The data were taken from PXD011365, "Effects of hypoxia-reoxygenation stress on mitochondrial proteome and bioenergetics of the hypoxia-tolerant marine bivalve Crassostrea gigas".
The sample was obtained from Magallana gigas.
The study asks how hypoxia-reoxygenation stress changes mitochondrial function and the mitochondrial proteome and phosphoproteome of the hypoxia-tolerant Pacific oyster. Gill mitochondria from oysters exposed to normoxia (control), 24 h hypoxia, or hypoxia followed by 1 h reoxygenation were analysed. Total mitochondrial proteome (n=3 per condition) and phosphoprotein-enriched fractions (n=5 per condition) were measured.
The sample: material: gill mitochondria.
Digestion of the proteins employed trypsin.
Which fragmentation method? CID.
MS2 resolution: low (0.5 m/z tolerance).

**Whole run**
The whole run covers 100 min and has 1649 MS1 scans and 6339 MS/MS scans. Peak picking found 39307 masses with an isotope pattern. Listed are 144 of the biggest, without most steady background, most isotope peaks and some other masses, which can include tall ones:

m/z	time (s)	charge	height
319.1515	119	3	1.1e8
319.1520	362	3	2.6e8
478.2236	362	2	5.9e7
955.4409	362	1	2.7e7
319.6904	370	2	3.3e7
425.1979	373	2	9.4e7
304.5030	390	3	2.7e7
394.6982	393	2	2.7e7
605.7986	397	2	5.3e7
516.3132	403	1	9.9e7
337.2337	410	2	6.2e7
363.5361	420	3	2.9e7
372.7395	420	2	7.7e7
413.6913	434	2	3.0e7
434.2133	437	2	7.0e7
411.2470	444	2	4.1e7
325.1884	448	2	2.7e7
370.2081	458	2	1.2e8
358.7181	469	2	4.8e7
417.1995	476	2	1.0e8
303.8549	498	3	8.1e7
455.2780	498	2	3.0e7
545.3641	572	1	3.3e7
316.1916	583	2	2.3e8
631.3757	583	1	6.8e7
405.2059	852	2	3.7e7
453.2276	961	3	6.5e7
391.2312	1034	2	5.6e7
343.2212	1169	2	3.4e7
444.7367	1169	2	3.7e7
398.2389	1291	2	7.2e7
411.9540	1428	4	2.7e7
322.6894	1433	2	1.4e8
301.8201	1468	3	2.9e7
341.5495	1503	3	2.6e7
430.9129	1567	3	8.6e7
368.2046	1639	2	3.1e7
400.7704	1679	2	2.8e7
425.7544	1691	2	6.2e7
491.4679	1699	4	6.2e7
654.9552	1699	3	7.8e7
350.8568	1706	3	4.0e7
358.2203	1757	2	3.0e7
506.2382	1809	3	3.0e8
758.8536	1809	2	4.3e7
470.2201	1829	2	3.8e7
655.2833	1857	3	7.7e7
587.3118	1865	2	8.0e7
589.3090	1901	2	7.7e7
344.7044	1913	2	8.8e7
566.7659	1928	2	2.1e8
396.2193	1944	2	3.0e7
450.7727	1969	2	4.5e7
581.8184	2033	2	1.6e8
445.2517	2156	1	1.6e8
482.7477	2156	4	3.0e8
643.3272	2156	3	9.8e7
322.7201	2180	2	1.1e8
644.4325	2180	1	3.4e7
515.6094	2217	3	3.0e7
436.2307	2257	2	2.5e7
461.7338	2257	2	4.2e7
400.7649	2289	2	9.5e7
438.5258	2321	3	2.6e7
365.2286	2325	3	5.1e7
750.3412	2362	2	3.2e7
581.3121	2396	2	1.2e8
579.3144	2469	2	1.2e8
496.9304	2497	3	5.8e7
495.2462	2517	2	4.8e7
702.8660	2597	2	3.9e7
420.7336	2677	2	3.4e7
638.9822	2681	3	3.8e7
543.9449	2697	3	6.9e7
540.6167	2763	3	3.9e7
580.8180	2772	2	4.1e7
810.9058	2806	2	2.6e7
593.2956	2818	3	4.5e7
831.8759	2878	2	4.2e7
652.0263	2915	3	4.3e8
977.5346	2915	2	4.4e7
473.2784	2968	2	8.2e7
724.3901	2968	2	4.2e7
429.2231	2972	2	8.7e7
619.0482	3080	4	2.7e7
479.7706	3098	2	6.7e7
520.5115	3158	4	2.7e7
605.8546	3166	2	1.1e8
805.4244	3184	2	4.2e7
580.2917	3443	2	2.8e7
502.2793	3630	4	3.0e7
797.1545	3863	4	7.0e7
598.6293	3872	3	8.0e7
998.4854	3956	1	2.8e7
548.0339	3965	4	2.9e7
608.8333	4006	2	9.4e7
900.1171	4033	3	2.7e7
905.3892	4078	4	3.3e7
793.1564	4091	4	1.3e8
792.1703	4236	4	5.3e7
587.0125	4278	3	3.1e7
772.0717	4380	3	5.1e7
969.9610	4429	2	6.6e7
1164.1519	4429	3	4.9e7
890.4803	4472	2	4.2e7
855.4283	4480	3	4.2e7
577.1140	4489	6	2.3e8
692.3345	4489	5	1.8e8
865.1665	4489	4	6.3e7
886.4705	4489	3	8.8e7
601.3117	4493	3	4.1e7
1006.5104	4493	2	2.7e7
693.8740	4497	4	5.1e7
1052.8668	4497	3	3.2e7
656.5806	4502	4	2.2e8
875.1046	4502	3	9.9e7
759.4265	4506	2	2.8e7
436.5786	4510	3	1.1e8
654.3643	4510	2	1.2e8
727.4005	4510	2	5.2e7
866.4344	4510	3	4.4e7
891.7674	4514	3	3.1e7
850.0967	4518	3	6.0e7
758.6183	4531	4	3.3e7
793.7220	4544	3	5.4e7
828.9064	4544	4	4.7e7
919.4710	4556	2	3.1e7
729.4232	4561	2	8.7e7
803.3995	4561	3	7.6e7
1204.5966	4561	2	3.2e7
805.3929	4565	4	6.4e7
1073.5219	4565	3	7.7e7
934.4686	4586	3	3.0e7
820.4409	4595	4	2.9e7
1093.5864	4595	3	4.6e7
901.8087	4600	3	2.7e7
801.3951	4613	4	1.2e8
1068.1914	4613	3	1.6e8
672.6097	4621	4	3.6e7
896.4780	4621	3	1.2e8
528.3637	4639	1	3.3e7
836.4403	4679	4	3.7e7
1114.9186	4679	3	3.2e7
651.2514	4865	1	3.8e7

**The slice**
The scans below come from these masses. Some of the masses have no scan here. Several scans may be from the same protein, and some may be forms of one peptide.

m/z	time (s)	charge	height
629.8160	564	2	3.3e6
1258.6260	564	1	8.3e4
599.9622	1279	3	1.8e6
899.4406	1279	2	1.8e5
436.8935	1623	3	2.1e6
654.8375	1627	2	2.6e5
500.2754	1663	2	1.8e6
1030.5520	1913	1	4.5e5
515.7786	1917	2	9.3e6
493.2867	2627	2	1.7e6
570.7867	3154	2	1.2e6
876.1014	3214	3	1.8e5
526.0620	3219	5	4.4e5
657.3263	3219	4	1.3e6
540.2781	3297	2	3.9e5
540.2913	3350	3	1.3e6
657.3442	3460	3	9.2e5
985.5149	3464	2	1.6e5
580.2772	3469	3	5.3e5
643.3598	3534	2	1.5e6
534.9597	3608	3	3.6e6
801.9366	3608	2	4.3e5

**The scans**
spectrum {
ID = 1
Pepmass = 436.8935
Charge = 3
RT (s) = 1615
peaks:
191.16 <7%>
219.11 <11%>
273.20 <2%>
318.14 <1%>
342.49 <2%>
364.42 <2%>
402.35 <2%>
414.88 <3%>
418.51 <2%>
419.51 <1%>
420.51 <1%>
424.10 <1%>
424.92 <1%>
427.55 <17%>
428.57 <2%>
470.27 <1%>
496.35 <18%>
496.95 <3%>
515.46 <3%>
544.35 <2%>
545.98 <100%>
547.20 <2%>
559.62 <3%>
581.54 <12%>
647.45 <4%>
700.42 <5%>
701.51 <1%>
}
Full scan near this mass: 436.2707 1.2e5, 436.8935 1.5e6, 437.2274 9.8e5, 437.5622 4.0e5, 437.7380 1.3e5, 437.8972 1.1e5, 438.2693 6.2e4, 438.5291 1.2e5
Marked peaks:
m/z 700.42: y6
m/z 414.88: y7^2
m/z 496.35: y8^2
m/z 545.98: y9^2
m/z 581.54: y10^2
m/z 219.11: b2
m/z 191.16: a2
m/z 701.51: y6 isotope
Candidate sequences: {"FAVYKPEANNR": "near certain"}

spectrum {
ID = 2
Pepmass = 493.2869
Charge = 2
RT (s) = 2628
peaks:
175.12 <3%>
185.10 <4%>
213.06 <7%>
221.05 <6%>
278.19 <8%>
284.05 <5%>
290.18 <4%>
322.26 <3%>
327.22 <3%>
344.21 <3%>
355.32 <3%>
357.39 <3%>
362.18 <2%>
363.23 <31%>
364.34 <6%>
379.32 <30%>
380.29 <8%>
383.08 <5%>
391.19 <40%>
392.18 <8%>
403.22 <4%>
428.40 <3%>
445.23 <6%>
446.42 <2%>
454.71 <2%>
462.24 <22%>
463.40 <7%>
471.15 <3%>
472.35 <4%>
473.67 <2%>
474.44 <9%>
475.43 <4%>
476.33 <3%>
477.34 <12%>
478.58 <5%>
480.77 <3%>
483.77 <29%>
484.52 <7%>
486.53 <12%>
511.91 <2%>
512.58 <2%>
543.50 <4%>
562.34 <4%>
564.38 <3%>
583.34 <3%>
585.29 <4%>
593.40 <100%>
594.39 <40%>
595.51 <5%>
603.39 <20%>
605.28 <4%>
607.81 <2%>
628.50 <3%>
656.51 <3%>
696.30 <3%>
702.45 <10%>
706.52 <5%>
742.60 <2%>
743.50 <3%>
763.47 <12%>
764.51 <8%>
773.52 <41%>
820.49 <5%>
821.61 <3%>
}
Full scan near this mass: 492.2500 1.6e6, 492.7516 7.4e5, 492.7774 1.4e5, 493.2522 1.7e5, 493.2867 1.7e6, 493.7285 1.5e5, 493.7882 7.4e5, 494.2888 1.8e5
Marked peaks:
m/z 175.12: y1
m/z 290.18: y2
m/z 403.22: y3
m/z 474.44: y4
m/z 603.39: y5
m/z 702.45: y6
m/z 773.52: y7
m/z 583.34: b6
m/z 355.32: a4
Candidate sequences: {"VLAVEALDR": "near certain"}

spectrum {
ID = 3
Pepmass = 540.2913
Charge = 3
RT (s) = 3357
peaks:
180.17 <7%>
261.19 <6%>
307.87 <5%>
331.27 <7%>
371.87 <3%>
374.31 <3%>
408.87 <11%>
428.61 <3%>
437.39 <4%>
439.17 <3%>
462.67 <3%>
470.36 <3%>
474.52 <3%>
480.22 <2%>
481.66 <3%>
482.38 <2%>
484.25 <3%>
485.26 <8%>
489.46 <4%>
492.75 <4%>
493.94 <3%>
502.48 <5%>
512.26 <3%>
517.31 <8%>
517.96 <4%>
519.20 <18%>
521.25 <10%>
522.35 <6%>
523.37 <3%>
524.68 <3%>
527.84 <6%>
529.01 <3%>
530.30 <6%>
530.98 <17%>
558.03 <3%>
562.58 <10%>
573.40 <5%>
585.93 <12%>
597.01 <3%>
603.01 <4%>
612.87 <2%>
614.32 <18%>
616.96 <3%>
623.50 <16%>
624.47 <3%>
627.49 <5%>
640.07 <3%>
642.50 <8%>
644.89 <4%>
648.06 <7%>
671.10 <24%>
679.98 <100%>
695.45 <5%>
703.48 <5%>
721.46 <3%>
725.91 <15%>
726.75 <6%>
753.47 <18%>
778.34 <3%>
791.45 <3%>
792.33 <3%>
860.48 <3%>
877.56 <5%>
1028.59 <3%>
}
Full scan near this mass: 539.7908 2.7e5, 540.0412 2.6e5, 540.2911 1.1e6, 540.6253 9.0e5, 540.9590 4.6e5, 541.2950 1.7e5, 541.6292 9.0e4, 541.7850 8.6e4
Marked peaks:
m/z 331.27: y3
m/z 517.31: y5
m/z 614.32: y6
m/z 371.87: y7^2
m/z 623.50: y11^2
m/z 679.98: y12^2
m/z 753.47: y13^2
m/z 261.19: b2
m/z 374.31: b3
m/z 521.25: b4
m/z 877.56: b7
m/z 644.89: b11^2
m/z 671.10: y12-18^2
Candidate sequences: {"IM(ox)LFNLEKPADGVR": "near certain"}

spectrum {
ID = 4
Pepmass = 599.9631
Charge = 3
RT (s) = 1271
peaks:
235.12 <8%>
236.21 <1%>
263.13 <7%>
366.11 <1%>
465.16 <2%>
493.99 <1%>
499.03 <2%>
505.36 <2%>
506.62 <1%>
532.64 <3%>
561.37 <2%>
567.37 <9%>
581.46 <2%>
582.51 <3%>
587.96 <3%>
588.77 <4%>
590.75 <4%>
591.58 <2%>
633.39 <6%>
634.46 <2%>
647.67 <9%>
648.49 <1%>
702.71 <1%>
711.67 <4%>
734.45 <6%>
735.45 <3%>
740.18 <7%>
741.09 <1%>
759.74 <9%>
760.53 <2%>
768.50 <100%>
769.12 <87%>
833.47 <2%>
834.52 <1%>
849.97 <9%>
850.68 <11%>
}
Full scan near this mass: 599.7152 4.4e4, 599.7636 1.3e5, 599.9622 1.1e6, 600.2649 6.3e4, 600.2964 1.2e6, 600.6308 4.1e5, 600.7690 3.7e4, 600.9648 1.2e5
Marked peaks:
m/z 633.39: y5
m/z 532.64: y9^2
m/z 647.67: y11^2
m/z 711.67: y12^2
m/z 740.18: y13^2
m/z 768.50: y14^2
m/z 849.97: y15^2
m/z 567.37: y15^3
m/z 263.13: b2
m/z 587.96: y10-18^2
m/z 759.74: y14-18^2
m/z 235.12: a2
m/z 634.46: y5 isotope
Candidate sequences: {"VYGGQTESQSKPYTPR": "very likely"}

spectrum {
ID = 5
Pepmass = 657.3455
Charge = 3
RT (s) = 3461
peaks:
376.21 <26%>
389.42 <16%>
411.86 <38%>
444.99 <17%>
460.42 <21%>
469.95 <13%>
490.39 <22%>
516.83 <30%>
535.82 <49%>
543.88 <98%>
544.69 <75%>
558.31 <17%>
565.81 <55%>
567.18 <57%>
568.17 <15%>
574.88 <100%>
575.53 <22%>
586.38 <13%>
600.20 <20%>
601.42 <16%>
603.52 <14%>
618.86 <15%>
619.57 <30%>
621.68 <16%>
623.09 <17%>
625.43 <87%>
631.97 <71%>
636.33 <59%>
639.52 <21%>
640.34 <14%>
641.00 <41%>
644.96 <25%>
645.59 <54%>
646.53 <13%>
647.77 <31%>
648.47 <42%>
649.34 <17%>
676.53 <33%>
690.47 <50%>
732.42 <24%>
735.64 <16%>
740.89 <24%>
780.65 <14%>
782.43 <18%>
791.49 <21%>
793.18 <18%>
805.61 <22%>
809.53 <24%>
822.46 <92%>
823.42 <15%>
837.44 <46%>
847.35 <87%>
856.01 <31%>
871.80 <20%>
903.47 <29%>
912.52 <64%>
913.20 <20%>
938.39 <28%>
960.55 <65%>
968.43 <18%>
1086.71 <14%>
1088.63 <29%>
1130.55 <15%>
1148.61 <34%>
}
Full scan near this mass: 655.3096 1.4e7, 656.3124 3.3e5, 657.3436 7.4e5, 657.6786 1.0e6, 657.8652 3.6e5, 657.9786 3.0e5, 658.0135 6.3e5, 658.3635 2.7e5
Marked peaks:
m/z 389.42: y3
m/z 490.39: y4
m/z 619.57: y5
m/z 690.47: y6
m/z 837.44: y7
m/z 938.39: y8
m/z 469.95: y8^2
m/z 1148.61: y10
m/z 574.88: y10^2
m/z 376.21: b8^2
m/z 822.46: b9
m/z 411.86: b9^2
m/z 460.42: b10^2
m/z 516.83: b11^2
m/z 567.18: b12^2
m/z 641.00: b13^2
m/z 676.53: b14^2
m/z 740.89: b15^2
m/z 791.49: b16^2
m/z 856.01: b17^2
m/z 912.52: b18^2
m/z 558.31: b12-18^2
m/z 782.43: b16-18^2
m/z 903.47: b18-18^2
m/z 823.42: b9 isotope
Candidate sequences: {"HLTSGSAPAPLTFAETELK": "near certain"}

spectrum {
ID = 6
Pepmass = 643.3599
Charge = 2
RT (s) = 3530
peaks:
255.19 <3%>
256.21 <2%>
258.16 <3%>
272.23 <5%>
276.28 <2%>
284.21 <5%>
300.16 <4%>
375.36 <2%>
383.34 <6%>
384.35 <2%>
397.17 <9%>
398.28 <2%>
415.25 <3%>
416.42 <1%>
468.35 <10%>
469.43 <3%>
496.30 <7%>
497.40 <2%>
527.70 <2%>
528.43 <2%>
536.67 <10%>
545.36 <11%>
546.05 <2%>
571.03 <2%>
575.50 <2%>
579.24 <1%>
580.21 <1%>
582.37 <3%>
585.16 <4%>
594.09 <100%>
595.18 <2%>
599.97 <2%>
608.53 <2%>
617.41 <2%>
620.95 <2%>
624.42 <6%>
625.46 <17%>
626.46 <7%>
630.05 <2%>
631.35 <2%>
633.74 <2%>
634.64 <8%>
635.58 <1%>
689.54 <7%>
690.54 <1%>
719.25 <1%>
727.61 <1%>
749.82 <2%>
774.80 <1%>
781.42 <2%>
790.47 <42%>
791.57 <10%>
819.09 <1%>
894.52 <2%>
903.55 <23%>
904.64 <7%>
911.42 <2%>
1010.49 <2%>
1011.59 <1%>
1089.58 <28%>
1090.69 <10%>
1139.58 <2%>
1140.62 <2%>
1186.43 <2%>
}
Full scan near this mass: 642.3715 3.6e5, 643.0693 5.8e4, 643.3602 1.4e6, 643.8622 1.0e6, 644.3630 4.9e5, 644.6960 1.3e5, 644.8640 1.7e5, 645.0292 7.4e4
Marked peaks:
m/z 276.28: y2
m/z 375.36: y3
m/z 575.50: y5
m/z 689.54: y6
m/z 790.47: y7
m/z 903.55: y8
m/z 1089.58: y9
m/z 545.36: y9^2
m/z 594.09: y10^2
m/z 383.34: b3
m/z 496.30: b4
m/z 1010.49: b9
m/z 1139.58: b10
m/z 258.16: y2-18
m/z 468.35: a4
m/z 384.35: b3 isotope
m/z 497.40: b4 isotope
m/z 690.54: y6 isotope
m/z 791.57: y7 isotope
m/z 904.64: y8 isotope
m/z 1011.59: b9 isotope
m/z 1090.69: y9 isotope
m/z 1140.62: b10 isotope
Candidate sequences: {"VPWITNSLVEK": "near certain"}

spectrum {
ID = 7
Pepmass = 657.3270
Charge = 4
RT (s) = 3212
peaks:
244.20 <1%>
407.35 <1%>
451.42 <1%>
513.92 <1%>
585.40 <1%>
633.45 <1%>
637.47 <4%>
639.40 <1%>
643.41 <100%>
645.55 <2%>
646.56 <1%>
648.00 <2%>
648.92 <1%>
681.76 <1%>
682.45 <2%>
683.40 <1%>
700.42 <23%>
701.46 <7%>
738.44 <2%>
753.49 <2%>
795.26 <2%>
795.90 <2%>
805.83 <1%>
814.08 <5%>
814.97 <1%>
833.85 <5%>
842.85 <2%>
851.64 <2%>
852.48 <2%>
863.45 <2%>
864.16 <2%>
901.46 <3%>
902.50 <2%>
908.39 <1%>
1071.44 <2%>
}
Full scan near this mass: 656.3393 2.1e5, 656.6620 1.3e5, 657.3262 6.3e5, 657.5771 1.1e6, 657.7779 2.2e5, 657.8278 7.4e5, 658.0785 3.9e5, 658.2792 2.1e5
Marked peaks:
m/z 738.44: y6
m/z 901.46: y7
m/z 851.64: y14^2
m/z 643.41: y16^3
m/z 795.90: y20^3
m/z 700.42: b6
m/z 814.08: b14^2
m/z 863.45: b15^2
m/z 701.46: b6 isotope
m/z 902.50: y7 isotope
Candidate sequences: {"KLEVDDPKELSEENVYDEIHPK": "very likely"}

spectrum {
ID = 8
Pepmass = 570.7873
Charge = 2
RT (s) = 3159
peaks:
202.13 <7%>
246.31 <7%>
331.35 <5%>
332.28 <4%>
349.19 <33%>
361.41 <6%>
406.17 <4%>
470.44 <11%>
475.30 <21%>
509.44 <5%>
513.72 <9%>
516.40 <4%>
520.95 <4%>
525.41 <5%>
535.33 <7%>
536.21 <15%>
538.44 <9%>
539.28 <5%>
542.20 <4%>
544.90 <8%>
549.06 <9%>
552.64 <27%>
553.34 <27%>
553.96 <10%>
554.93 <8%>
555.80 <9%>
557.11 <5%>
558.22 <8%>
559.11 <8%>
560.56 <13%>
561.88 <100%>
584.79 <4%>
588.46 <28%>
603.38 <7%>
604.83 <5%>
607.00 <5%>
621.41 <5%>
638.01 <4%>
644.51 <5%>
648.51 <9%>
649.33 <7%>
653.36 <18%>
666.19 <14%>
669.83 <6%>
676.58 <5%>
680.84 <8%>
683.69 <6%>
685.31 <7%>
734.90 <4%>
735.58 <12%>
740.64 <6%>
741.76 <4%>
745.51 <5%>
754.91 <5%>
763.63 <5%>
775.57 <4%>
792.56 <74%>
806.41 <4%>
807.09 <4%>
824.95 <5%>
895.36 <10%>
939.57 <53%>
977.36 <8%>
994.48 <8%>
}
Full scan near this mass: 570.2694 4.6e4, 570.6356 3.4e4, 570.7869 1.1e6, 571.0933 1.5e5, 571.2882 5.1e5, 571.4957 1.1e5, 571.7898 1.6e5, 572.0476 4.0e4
Marked peaks:
m/z 246.31: y2
m/z 361.41: y3
m/z 475.30: y4
m/z 588.46: y5
m/z 735.58: y6
m/z 792.56: y7
m/z 939.57: y8
m/z 470.44: y8^2
m/z 513.72: y9^2
m/z 202.13: b2
m/z 349.19: b3
m/z 406.17: b4
m/z 553.34: b5
m/z 666.19: b6
m/z 895.36: b8
m/z 994.48: b9
m/z 331.35: b3-18
m/z 535.33: b5-18
m/z 536.21: b5-17
m/z 648.51: b6-18
m/z 977.36: b9-17
m/z 561.88: precursor-18^2
Candidate sequences: {"NSFGFINDVK": "near certain"}

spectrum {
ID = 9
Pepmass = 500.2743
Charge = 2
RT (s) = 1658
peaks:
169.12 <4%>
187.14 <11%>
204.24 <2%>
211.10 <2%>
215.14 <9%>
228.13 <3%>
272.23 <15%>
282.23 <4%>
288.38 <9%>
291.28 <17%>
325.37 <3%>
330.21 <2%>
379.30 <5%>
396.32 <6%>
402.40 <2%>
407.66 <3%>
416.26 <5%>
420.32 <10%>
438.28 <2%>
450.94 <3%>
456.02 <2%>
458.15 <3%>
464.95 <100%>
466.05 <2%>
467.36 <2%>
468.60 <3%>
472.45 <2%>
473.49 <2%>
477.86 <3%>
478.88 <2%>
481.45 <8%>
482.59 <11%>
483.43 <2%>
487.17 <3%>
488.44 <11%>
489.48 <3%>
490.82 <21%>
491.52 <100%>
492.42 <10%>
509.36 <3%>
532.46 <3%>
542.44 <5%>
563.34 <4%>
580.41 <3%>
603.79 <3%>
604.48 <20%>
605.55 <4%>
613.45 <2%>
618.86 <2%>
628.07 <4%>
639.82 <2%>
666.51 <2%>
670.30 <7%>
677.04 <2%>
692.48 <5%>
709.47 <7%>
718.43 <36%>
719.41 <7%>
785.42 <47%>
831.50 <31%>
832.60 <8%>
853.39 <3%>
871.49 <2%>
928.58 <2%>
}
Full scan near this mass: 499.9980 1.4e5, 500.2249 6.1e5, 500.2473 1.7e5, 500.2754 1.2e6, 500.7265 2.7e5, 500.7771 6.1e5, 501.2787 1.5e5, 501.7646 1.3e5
Marked peaks:
m/z 204.24: y2
m/z 291.28: y3
m/z 420.32: y4
m/z 604.48: y6
m/z 718.43: y7
m/z 831.50: y8
m/z 928.58: y9
m/z 464.95: y9^2
m/z 169.12: b2
m/z 282.23: b3
m/z 396.32: b4
m/z 509.36: b5
m/z 580.41: b6
m/z 709.47: b7
m/z 187.14: y2-17
m/z 379.30: b4-17
m/z 563.34: b6-17
m/z 692.48: b7-17
m/z 481.45: a5
m/z 491.52: precursor-18^2
m/z 605.55: y6 isotope
m/z 719.41: y7 isotope
m/z 832.60: y8 isotope
Candidate sequences: {"APLNIAESGK": "near certain"}

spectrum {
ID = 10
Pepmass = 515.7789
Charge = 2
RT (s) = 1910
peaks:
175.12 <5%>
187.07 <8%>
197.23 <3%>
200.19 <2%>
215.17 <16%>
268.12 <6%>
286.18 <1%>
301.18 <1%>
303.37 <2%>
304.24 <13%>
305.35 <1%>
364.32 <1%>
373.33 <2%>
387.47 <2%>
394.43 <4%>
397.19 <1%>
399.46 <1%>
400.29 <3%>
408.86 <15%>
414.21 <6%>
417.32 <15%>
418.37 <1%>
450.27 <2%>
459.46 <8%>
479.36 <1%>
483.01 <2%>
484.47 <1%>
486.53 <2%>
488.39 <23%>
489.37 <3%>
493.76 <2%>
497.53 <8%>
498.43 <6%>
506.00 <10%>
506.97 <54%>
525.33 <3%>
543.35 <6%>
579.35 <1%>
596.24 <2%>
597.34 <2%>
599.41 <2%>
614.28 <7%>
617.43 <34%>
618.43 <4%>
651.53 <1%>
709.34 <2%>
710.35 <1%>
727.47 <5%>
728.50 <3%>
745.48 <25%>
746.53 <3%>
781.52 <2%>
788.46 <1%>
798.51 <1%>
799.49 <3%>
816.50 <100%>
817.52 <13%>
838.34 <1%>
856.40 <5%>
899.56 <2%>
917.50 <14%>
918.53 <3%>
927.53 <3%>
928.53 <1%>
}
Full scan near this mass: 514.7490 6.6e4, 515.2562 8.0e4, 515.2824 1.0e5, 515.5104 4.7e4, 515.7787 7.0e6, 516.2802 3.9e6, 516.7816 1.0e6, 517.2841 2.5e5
Marked peaks:
m/z 175.12: y1
m/z 304.24: y2
m/z 417.32: y3
m/z 488.39: y4
m/z 617.43: y5
m/z 745.48: y6
m/z 373.33: y6^2
m/z 816.50: y7
m/z 408.86: y7^2
m/z 917.50: y8
m/z 459.46: y8^2
m/z 215.17: b2
m/z 414.21: b4
m/z 543.35: b5
m/z 614.28: b6
m/z 856.40: b8
m/z 400.29: y3-17
m/z 799.49: y7-17
m/z 197.23: b2-18
m/z 268.12: b3-18
m/z 525.33: b5-18
m/z 506.97: precursor-18^2
m/z 418.37: y3 isotope
m/z 489.37: y4 isotope
m/z 618.43: y5 isotope
m/z 746.53: y6 isotope
m/z 817.52: y7 isotope
m/z 918.53: y8 isotope
Candidate sequences: {"ITAQEALER": "near certain"}

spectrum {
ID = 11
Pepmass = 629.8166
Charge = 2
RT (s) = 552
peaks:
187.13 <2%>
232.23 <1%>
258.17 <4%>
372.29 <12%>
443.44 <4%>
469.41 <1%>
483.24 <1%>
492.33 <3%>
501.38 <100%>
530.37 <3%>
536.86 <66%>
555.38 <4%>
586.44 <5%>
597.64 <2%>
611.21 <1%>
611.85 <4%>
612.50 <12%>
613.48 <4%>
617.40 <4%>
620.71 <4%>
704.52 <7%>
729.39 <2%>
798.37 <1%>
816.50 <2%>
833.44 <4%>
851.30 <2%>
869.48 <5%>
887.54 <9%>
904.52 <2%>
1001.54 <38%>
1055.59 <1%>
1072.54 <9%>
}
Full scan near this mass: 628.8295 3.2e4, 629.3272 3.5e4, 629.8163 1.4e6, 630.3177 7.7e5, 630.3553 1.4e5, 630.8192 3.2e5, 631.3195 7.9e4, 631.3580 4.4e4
Marked peaks:
m/z 372.29: y4
m/z 443.44: y5
m/z 530.37: y6
m/z 617.40: y7
m/z 704.52: y8
m/z 833.44: y9
m/z 1001.54: y11
m/z 501.38: y11^2
m/z 1072.54: y12
m/z 536.86: y12^2
m/z 586.44: y13^2
m/z 555.38: b6
m/z 729.39: b8
m/z 887.54: b10
m/z 492.33: y11-18^2
m/z 869.48: b10-18
Candidate sequences: {"SVAPAESSSAPAGK": "near certain"}

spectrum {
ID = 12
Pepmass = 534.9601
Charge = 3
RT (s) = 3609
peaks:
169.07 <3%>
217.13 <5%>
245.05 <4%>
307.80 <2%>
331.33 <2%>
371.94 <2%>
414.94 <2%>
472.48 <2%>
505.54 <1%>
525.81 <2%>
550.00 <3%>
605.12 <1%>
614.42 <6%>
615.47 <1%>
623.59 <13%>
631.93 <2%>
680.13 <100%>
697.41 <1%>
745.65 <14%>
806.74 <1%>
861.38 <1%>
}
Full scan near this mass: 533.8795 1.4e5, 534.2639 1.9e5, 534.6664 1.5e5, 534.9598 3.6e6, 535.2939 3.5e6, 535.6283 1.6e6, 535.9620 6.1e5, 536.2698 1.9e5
Compared with scan 3, this peptide measures about 15.99 Da lighter. The peaks in common include that scan's y3, y6, y11^2 and y12^2. Shifted by that mass, divided by the ion's charge: that scan's b2 to 245.05, y13^2 to 745.65.
Marked peaks:
m/z 331.33: y3
m/z 614.42: y6
m/z 307.80: y6^2
m/z 550.00: y10^2
m/z 623.59: y11^2
m/z 680.13: y12^2
m/z 745.65: y13^2
m/z 245.05: b2
m/z 217.13: a2
m/z 615.47: y6 isotope
Candidate sequences: {"IMLFNLEKPADGVR": "near certain"}

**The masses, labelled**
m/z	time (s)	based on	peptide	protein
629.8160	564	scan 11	SVAPAESSSAPAGK	ACB domain-containing protein (A0A8W8JWQ8)
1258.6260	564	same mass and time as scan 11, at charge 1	SVAPAESSSAPAGK	ACB domain-containing protein (A0A8W8JWQ8)
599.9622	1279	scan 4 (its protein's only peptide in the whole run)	VYGGQTESQSKPYTPR	Citramalyl-CoA lyase, mitochondrial (K1Q0S7) (rests on one peptide)
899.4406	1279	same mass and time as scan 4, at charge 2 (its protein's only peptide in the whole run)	VYGGQTESQSKPYTPR	Citramalyl-CoA lyase, mitochondrial (K1Q0S7) (rests on one peptide)
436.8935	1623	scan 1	FAVYKPEANNR	a variant or close relative of Paraoxonase (A0A8W8KVZ6)
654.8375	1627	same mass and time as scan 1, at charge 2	FAVYKPEANNR	a variant or close relative of Paraoxonase (A0A8W8KVZ6)
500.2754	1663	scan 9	APLNIAESGK	Methyltransferase FkbM domain-containing protein (A0A8W8JT30)
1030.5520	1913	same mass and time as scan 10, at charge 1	ITAQEALER	ACB domain-containing protein (A0A8W8JWQ8)
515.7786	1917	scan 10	ITAQEALER	ACB domain-containing protein (A0A8W8JWQ8)
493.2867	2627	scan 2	VLAVEALDR	Methyltransferase FkbM domain-containing protein (A0A8W8JT30)
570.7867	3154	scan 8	NSFGFINDVK	Methyltransferase FkbM domain-containing protein (A0A8W8JT30)
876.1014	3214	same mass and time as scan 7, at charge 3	KLEVDDPKELSEENVYDEIHPK	ADF-H domain-containing protein (A0A8W8LX72)
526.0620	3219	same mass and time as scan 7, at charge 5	KLEVDDPKELSEENVYDEIHPK	ADF-H domain-containing protein (A0A8W8LX72)
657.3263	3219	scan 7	KLEVDDPKELSEENVYDEIHPK	ADF-H domain-containing protein (A0A8W8LX72)
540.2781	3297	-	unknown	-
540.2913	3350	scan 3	IM(ox)LFNLEKPADGVR	Paraoxonase (A0A8W8KVZ6)
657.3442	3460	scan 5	HLTSGSAPAPLTFAETELK	ADF-H domain-containing protein (A0A8W8LX72)
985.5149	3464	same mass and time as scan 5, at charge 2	HLTSGSAPAPLTFAETELK	ADF-H domain-containing protein (A0A8W8LX72)
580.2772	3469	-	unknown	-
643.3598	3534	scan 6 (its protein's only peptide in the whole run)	VPWITNSLVEK	Ubiquinone biosynthesis O-methyltransferase, mitochondrial (A0A8W8JA11) (rests on one peptide)
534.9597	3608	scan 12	IMLFNLEKPADGVR	Paraoxonase (A0A8W8KVZ6)
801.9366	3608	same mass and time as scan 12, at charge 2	IMLFNLEKPADGVR	Paraoxonase (A0A8W8KVZ6)

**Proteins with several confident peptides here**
- Scans 1, 3 and 12: 2 peptides of Paraoxonase (A0A8W8KVZ6, Magallana gigas) or of its close relatives.
- Scans 2, 8 and 9: 3 peptides of Methyltransferase FkbM domain-containing protein (A0A8W8JT30, Magallana gigas). These scans cover residues 30-39, 178-186 and 338-347 of its 357 residues.
- Scans 5 and 7: 2 peptides of ADF-H domain-containing protein (A0A8W8LX72, Magallana gigas). These scans cover residues 137-155 and 292-313 of its 338 residues.
- Scans 10 and 11: 2 peptides of ACB domain-containing protein (A0A8W8JWQ8, Magallana gigas). These scans cover residues 121-134 and 303-311 of its 392 residues.